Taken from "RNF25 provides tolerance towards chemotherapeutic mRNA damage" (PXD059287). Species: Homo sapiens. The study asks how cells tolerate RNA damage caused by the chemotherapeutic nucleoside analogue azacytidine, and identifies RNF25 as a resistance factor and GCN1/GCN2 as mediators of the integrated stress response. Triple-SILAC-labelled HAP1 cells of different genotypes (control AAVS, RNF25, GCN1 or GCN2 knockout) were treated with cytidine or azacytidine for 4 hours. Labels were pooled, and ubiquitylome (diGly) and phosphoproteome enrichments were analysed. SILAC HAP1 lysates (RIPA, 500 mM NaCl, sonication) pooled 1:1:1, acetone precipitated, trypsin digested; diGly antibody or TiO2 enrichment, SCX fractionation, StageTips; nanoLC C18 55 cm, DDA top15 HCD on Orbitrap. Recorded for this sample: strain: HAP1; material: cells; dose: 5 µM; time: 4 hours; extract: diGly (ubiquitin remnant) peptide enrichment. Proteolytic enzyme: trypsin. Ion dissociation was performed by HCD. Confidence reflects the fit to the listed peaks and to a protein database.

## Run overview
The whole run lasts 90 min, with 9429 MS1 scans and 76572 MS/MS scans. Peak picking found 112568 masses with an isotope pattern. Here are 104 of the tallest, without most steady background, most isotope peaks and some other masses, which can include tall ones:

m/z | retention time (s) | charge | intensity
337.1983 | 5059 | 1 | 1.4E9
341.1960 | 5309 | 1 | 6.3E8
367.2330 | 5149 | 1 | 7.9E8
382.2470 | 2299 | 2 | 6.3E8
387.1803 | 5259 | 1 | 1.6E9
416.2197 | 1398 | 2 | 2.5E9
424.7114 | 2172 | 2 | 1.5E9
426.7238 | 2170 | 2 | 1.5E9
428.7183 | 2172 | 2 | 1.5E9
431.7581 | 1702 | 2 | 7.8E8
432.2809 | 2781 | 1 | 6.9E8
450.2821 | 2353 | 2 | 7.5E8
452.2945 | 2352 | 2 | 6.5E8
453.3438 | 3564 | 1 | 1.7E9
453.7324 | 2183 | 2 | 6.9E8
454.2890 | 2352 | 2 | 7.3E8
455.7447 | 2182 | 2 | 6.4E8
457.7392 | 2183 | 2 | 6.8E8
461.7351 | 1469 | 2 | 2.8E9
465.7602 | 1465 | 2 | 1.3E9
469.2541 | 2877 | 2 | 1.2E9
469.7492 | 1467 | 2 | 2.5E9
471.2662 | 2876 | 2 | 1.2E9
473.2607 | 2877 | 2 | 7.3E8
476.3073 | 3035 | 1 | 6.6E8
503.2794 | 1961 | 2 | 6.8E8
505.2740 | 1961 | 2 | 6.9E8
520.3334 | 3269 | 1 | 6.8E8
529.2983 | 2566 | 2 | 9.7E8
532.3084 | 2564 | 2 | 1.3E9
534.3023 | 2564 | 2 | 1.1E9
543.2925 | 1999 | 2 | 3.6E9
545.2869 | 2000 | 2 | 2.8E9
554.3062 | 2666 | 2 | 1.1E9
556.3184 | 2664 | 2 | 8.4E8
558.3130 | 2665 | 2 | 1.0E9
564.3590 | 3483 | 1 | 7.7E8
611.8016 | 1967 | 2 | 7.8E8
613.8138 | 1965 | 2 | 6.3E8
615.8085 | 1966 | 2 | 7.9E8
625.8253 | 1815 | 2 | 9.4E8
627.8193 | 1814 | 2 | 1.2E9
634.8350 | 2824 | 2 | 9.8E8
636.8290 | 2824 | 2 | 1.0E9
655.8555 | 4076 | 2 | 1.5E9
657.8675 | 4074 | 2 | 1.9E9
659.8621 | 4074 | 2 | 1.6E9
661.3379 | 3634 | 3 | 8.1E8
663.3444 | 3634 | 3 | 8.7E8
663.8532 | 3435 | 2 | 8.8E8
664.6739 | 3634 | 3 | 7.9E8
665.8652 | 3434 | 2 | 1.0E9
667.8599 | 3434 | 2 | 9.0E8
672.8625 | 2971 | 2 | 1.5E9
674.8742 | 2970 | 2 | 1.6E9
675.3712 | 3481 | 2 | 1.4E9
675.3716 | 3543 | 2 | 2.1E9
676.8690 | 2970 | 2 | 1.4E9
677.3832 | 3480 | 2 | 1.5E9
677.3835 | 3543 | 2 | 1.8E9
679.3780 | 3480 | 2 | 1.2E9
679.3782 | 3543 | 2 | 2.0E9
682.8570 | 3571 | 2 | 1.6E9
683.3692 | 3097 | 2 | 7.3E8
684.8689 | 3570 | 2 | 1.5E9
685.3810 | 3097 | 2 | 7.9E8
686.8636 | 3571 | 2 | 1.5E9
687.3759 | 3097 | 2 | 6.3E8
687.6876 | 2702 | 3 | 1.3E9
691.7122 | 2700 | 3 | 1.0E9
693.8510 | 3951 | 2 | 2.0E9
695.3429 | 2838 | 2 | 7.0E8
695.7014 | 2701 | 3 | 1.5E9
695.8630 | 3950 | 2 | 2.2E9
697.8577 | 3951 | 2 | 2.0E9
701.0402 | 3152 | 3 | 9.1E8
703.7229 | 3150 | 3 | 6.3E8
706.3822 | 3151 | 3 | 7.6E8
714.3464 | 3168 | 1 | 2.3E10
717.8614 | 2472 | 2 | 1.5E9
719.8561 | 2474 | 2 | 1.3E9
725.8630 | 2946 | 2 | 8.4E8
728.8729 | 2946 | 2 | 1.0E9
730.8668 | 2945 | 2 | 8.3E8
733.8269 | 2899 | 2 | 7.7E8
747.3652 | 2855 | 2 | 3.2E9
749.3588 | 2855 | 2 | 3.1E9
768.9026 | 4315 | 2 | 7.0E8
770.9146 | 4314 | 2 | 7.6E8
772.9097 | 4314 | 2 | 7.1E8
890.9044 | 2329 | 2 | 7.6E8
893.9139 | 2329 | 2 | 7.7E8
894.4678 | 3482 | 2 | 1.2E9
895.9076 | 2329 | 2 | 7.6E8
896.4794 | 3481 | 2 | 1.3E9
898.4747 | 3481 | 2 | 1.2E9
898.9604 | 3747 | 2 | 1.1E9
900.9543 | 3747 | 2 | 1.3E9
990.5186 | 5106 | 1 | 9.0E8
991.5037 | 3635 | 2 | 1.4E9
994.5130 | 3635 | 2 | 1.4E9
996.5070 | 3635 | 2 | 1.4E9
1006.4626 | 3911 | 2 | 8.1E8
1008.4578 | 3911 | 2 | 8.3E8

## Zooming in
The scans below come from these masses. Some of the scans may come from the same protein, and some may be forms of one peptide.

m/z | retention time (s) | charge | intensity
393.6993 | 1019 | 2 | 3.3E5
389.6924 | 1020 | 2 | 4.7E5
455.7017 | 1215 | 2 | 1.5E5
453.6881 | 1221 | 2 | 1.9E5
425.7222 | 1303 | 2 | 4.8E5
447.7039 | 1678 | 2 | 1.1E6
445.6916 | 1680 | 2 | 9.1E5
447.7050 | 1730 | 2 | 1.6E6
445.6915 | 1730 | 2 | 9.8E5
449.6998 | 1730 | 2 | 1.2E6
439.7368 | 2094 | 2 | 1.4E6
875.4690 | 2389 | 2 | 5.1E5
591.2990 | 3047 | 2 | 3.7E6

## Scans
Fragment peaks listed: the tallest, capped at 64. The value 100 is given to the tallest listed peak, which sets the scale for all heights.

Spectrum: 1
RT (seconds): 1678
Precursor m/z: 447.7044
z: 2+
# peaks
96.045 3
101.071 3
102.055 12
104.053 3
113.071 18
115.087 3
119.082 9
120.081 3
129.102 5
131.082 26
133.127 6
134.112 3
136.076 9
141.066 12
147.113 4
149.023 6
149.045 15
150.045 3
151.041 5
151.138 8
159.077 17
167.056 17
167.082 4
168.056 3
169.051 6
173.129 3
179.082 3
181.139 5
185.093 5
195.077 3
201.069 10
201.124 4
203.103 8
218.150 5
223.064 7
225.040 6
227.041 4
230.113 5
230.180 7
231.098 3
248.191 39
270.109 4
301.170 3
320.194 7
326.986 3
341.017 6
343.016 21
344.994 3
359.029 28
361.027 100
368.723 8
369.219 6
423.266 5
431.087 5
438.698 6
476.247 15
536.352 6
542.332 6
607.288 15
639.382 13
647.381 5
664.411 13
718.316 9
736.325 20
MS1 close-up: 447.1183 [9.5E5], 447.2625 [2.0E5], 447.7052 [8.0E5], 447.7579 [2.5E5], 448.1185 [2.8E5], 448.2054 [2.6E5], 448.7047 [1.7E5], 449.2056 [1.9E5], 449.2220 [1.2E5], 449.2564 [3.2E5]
Sequences that fit:
- GTEMC[+125.0477]PK[+4.0251] | 0.90
Source protein: Pre-mRNA-processing factor 6 (PRPF6, O94906)
Ions assigned: y1 at 151.138, y2 at 248.191, y3 at 476.247, y4 at 607.288, y5 at 736.325, b2 at 159.077, y1-H2O at 133.127, y1-NH3 at 134.112, y2-H2O at 230.180, y5-H2O at 718.316, b2-H2O at 141.066, b3-H2O at 270.109, a2 at 131.082, precursor-H2O++ at 438.698, immonium E at 102.055, immonium M at 104.053

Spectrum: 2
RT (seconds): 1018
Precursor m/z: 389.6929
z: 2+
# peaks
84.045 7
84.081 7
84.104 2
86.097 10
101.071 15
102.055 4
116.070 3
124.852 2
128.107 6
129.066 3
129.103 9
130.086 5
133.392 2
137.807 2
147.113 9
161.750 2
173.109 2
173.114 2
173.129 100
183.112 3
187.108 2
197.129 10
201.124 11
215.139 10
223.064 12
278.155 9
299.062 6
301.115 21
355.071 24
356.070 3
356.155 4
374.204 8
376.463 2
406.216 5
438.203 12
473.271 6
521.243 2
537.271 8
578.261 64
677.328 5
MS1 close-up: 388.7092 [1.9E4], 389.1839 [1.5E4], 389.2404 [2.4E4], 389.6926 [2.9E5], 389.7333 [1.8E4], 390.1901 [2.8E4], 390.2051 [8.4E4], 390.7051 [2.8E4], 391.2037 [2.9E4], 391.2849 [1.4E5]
Sequences that fit:
- TVGDQMK | 0.99
Source protein: Pre-mRNA-processing factor 6 (PRPF6, O94906)
Ions assigned: y1 at 147.113, y2 at 278.155, y3 at 406.216, y4 at 521.243, y5 at 578.261, y6 at 677.328, b2 at 201.124, y1-H2O at 129.103, y1-NH3 at 130.086, b2-H2O at 183.112, a2 at 173.129, internal GDQ at 301.115, immonium Q-NH3 at 84.045, immonium K-NH3 at 84.081, immonium Q at 101.071

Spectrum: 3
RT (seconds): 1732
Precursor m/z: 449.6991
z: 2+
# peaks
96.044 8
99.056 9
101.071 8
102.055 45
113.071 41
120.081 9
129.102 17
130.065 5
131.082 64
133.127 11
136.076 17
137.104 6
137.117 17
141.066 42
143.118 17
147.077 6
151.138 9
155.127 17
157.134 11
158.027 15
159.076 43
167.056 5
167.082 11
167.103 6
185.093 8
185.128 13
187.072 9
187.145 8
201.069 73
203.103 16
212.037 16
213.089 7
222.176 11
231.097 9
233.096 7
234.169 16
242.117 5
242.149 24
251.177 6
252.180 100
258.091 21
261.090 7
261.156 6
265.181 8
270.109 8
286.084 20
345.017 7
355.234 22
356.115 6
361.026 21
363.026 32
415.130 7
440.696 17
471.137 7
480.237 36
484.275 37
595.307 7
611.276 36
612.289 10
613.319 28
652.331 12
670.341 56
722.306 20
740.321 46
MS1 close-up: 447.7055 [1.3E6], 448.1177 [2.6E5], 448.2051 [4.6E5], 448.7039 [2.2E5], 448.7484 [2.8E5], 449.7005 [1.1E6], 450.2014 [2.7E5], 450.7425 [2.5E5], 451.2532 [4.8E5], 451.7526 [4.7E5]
Compared with scan 1, this peptide measures about 3.99 Da heavier. Recurring here: scan 1's b2. Shifted by that mass: scan 1's y1 to 155.127, y2 to 252.180, y3 to 480.237, y4 to 611.276, y5 to 740.321.
Sequences that fit:
- GTEMC[+125.0477]PK[+8.0142] | 0.90
Source protein: Pre-mRNA-processing factor 6 (PRPF6, O94906)
Ions assigned: y1 at 155.127, y2 at 252.180, y3 at 480.237, y4 at 611.276, y5 at 740.321, b2 at 159.076, y1-H2O at 137.117, y2-H2O at 234.169, y5-H2O at 722.306, b2-H2O at 141.066, b3-H2O at 270.109, a2 at 131.082, precursor-H2O++ at 440.696, immonium E at 102.055

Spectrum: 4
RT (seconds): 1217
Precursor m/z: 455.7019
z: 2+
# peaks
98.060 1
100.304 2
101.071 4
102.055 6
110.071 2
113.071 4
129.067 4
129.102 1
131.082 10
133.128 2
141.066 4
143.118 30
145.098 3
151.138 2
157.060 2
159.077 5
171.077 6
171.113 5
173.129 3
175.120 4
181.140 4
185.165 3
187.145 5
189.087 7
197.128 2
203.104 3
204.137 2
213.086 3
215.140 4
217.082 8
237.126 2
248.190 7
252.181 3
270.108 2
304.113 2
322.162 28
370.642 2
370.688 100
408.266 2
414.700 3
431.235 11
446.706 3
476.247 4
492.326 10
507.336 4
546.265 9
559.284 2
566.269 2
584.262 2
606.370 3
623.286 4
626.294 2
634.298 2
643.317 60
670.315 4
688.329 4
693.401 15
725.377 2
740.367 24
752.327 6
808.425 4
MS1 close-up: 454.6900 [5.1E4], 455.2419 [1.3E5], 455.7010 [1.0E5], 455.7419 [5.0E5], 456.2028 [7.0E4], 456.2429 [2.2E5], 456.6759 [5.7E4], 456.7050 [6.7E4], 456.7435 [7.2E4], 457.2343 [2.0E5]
Relative to scan 1, this peptide measures about 16.00 Da heavier. Recurring here: that scan's b2, y1, y2 and y3. Moved by the same mass: that scan's y4 to 623.286, y5 to 752.327.
Sequences that fit:
- GTEM[+15.9949]C[+125.0477]PK[+4.0251] | 0.90
Source protein: Pre-mRNA-processing factor 6 (PRPF6, O94906)
Ions assigned: y1 at 151.138, y2 at 248.190, y3 at 476.247, y4 at 623.286, y5 at 752.327, b2 at 159.077, y1-H2O at 133.128, y4-CH4SO at 559.284, y5-CH4SO at 688.329, b2-H2O at 141.066, b3-H2O at 270.108, a2 at 131.082, immonium E at 102.055

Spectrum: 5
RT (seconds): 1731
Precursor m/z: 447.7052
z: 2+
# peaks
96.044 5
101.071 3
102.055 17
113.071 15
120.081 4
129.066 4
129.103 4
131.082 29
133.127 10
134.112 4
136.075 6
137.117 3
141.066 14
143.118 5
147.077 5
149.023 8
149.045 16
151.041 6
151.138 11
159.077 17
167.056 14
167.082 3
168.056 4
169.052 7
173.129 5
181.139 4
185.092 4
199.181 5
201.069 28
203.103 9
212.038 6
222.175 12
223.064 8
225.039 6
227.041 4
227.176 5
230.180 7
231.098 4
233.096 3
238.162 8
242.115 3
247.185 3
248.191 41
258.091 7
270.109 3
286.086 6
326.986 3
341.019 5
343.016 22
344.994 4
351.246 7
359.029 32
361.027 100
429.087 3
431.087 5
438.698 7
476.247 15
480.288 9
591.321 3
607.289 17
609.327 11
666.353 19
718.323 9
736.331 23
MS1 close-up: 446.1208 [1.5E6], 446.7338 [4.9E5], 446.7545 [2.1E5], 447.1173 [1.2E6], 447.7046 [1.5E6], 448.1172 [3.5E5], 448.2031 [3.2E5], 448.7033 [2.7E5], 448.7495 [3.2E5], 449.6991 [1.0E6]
Same precursor as scan 1. Shared peaks include that scan's b2, y1, y2, y3, y4 and y5.
Sequences that fit:
- GTEMC[+125.0477]PK[+4.0251] | 0.90
Source protein: Pre-mRNA-processing factor 6 (PRPF6, O94906)
Ions assigned: y1 at 151.138, y2 at 248.191, y3 at 476.247, y4 at 607.289, y5 at 736.331, b2 at 159.077, y1-H2O at 133.127, y1-NH3 at 134.112, y2-H2O at 230.180, y5-H2O at 718.323, b2-H2O at 141.066, b3-H2O at 270.109, a2 at 131.082, precursor-H2O++ at 438.698, immonium E at 102.055

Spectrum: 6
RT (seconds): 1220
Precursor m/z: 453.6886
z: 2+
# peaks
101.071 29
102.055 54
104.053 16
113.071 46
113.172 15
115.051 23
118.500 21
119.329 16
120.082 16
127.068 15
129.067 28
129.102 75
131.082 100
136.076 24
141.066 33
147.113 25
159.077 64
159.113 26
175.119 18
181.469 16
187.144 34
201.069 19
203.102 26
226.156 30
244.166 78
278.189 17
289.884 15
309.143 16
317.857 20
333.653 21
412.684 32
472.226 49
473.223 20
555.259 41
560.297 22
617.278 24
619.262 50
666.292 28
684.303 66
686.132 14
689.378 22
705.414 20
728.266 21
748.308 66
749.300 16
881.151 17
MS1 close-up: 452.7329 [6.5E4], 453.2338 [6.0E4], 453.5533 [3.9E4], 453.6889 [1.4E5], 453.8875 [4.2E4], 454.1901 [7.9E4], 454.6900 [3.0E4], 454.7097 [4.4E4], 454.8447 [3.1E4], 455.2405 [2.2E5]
Against scan 4, this peptide measures about 4.03 Da lighter. The peaks in common include that scan's b2. Shifted by that mass: that scan's y1 to 147.113, y2 to 244.166, y3 to 472.226, y4 to 619.262, y5 to 748.308.
Sequences that fit:
- GTEM[+15.9949]C[+125.0477]PK | 0.90
Source protein: Pre-mRNA-processing factor 6 (PRPF6, O94906)
Ions assigned: y1 at 147.113, y2 at 244.166, y3 at 472.226, y4 at 619.262, y5 at 748.308, b2 at 159.077, y1-H2O at 129.102, y2-H2O at 226.156, y4-CH4SO at 555.259, y5-CH4SO at 684.303, b2-H2O at 141.066, a2 at 131.082, immonium E at 102.055, immonium M at 104.053

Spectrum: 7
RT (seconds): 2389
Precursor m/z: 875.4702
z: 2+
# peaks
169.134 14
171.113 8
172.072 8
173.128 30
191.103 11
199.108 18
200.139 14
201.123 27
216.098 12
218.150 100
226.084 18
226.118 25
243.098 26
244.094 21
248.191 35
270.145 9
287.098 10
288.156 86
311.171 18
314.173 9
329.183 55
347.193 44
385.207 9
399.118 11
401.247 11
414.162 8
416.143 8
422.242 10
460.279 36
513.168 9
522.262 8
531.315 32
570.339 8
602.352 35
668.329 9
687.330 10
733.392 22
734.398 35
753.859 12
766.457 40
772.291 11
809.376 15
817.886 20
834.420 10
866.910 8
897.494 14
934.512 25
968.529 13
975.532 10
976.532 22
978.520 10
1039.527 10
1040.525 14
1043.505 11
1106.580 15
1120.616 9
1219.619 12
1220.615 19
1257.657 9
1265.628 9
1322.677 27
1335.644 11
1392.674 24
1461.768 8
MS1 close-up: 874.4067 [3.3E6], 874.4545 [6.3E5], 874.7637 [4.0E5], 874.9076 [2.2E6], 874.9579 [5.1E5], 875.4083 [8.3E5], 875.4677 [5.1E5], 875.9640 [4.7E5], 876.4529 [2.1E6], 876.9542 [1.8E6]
Sequences that fit:
- LSQVSDSVSGQTVVDPK(+4) | 0.55
Source protein: Pre-mRNA-processing factor 6 (PRPF6, O94906), if the peptide is right
Ions assigned: y2 at 248.191, y9 at 934.512, y11 at 1120.616, y13 at 1322.677, b2 at 201.123, b3 at 329.183, b3-H2O at 311.171, a2 at 173.128

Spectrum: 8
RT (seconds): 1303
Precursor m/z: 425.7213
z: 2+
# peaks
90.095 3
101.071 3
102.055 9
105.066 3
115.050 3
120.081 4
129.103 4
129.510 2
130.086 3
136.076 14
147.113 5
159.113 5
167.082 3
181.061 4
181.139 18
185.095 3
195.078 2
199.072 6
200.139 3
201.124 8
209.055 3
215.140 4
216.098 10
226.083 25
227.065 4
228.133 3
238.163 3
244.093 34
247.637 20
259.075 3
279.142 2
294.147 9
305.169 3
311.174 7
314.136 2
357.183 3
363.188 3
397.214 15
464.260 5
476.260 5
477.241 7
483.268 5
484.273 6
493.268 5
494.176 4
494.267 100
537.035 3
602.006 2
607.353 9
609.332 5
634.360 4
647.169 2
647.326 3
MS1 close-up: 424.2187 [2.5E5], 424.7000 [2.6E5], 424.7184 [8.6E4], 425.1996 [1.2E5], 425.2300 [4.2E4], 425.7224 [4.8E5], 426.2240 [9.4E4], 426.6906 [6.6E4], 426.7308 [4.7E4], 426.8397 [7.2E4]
Sequences that fit:
- ENIPTDR(+6) | 0.98
Source protein: Pre-mRNA-processing factor 6 (PRPF6, O94906)
Ions assigned: y1 at 181.139, y3 at 397.214, y4 at 494.267, y4++ at 247.637, y5 at 607.353, b2 at 244.093, y2-NH3 at 279.142, y4-H2O at 476.260, y4-NH3 at 477.241, b2-H2O at 226.083, b2-NH3 at 227.065, a1 at 102.055, a2 at 216.098, internal NI-CO at 200.139, internal NI at 228.133, internal PTD at 314.136

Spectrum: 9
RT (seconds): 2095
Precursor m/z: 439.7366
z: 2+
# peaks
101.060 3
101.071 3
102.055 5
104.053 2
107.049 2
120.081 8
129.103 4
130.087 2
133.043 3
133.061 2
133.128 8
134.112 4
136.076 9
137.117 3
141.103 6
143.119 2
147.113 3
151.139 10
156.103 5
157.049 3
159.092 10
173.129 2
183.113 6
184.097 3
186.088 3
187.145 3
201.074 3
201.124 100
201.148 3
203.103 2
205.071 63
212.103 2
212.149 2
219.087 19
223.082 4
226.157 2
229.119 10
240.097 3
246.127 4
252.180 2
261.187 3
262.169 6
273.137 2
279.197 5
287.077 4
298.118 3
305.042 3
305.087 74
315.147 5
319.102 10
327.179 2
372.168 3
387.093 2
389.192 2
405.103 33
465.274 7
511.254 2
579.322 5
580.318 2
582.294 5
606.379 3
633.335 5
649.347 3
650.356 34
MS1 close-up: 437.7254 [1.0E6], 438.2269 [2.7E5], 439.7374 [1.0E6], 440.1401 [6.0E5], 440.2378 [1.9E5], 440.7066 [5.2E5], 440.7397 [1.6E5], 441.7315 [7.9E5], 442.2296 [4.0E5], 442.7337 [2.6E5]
Sequences that fit:
- DIANWQK(+4) | 0.99
Source protein: Pre-mRNA-processing factor 6 (PRPF6, O94906)
Ions assigned: y1 at 151.139, y2 at 279.197, y3 at 465.274, y4 at 579.322, y5 at 650.356, b2 at 229.119, y1-H2O at 133.128, y1-NH3 at 134.112, y2-H2O at 261.187, y2-NH3 at 262.169, y5-NH3 at 633.335, a2 at 201.124, internal ANW at 372.168, immonium Q at 101.071, immonium W at 159.092

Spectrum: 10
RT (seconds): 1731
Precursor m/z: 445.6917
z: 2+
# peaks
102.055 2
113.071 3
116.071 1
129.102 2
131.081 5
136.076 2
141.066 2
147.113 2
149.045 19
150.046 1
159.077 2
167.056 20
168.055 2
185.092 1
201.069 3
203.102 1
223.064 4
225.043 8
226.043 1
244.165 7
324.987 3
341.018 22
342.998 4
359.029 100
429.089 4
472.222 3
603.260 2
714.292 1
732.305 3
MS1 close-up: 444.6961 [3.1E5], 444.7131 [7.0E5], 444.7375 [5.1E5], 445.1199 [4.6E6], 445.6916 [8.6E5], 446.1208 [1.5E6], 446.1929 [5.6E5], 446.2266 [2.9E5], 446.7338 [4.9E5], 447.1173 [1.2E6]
Relative to scan 1, this peptide measures about 4.03 Da lighter. Recurring here: that scan's b2. Shifted by that mass: scan 1's y1 to 147.113, y2 to 244.165, y3 to 472.222, y4 to 603.260, y5 to 732.305.
Sequences that fit:
- GTEMC[+125.0477]PK | 0.90
Source protein: Pre-mRNA-processing factor 6 (PRPF6, O94906)
Ions assigned: y1 at 147.113, y2 at 244.165, y3 at 472.222, y4 at 603.260, y5 at 732.305, b2 at 159.077, y1-H2O at 129.102, y5-H2O at 714.292, b2-H2O at 141.066, a2 at 131.081, immonium E at 102.055

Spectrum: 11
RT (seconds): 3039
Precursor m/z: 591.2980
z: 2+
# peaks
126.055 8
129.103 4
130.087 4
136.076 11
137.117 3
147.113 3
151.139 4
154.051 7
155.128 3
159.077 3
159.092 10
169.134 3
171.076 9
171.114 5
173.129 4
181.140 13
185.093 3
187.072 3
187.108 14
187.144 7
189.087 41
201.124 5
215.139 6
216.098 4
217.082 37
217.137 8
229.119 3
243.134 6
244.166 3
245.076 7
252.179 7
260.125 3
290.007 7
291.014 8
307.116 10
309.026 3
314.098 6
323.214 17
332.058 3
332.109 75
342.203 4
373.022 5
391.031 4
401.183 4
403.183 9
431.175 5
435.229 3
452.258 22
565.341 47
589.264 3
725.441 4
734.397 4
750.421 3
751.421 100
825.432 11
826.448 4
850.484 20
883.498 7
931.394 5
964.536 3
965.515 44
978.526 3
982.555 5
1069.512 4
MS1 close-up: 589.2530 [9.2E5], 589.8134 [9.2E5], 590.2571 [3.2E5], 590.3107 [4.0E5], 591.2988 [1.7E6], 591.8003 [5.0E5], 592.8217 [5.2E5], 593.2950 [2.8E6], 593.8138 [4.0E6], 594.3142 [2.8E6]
Sequences that fit:
- SEDVWLEAAR(+6) | 0.99
Source protein: Pre-mRNA-processing factor 6 (PRPF6, O94906)
Ions assigned: y1 at 181.140, y2 at 252.179, y3 at 323.214, y4 at 452.258, y5 at 565.341, y6 at 751.421, y7 at 850.484, y8 at 965.515, b2 at 217.082, b3 at 332.109, b4 at 431.175, y4-NH3 at 435.229, y6-NH3 at 734.397, b3-H2O at 314.098, a2 at 189.087, a4 at 403.183, internal LE-CO at 215.139, internal LE at 243.134, internal ED at 245.076, internal DVW at 401.183, immonium W at 159.092

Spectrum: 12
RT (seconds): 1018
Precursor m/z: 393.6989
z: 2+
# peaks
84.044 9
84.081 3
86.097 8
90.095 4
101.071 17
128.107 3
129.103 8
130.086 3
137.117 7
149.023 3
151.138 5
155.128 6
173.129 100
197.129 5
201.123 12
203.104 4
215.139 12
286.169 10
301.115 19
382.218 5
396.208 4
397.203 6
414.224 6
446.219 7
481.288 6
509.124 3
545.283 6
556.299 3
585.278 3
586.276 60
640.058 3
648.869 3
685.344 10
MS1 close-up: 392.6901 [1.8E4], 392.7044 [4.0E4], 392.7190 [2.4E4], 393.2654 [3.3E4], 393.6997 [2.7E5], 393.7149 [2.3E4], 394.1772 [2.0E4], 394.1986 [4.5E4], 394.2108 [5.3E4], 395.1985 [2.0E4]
Against scan 2, this peptide measures about 8.01 Da heavier. Shared peaks include that scan's b2. Shifted by that mass: scan 2's y1 to 155.128, y2 to 286.169, y3 to 414.224, y5 to 586.276, y6 to 685.344.
Sequences that fit:
- TVGDQMK(+8) | 0.99
Source protein: Pre-mRNA-processing factor 6 (PRPF6, O94906)
Ions assigned: y1 at 155.128, y2 at 286.169, y3 at 414.224, y5 at 586.276, y6 at 685.344, b2 at 201.123, y1-H2O at 137.117, y3-NH3 at 397.203, a2 at 173.129, internal GDQ at 301.115, immonium Q-NH3 at 84.044, immonium Q at 101.071

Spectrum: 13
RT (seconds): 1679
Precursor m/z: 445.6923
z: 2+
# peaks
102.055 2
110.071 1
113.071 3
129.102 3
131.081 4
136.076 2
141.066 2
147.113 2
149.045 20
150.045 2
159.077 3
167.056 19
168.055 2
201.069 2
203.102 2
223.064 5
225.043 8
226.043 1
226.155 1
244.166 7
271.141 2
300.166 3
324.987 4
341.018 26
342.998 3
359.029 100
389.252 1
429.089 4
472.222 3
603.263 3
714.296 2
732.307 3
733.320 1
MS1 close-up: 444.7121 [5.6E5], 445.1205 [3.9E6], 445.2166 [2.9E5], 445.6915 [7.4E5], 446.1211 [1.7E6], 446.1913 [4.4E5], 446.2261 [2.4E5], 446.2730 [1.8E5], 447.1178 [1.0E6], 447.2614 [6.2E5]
The same precursor as scan 10. Recurring here: that scan's b2, y1, y2, y3, y4 and y5.
Sequences that fit:
- GTEMC[+125.0477]PK | 0.90
Source protein: Pre-mRNA-processing factor 6 (PRPF6, O94906)
Ions assigned: y1 at 147.113, y2 at 244.166, y3 at 472.222, y4 at 603.263, y5 at 732.307, b2 at 159.077, y1-H2O at 129.102, y2-H2O at 226.155, y5-H2O at 714.296, b2-H2O at 141.066, a2 at 131.081, immonium E at 102.055

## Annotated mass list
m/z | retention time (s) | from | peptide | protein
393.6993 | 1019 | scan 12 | TVGDQMK(+8) | PRPF6
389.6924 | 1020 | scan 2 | TVGDQMK | PRPF6
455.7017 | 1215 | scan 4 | GTEM[+15.9949]C[+125.0477]PK[+4.0251] | PRPF6
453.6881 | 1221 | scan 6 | GTEM[+15.9949]C[+125.0477]PK | PRPF6
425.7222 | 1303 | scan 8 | ENIPTDR(+6) | PRPF6
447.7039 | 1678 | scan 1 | GTEMC[+125.0477]PK[+4.0251] | PRPF6
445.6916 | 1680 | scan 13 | GTEMC[+125.0477]PK | PRPF6
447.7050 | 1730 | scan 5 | GTEMC[+125.0477]PK[+4.0251] | PRPF6
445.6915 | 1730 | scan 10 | GTEMC[+125.0477]PK | PRPF6
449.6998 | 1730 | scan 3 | GTEMC[+125.0477]PK[+8.0142] | PRPF6
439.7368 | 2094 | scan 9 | DIANWQK(+4) | PRPF6
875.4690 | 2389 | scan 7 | LSQVSDSVSGQTVVDPK(+4) (uncertain) | PRPF6, if the peptide is right
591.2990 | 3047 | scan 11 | SEDVWLEAAR(+6) | PRPF6

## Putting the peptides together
- Scans 1, 2, 3, 4, 5, 6, 8, 9, 10, 11, 12 and 13: 5 peptides of Pre-mRNA-processing factor 6 (PRPF6, O94906). These scans cover residues 55-61, 335-351, 458-464 and 918-924 of its 941 residues. Scan 7 may belong here too.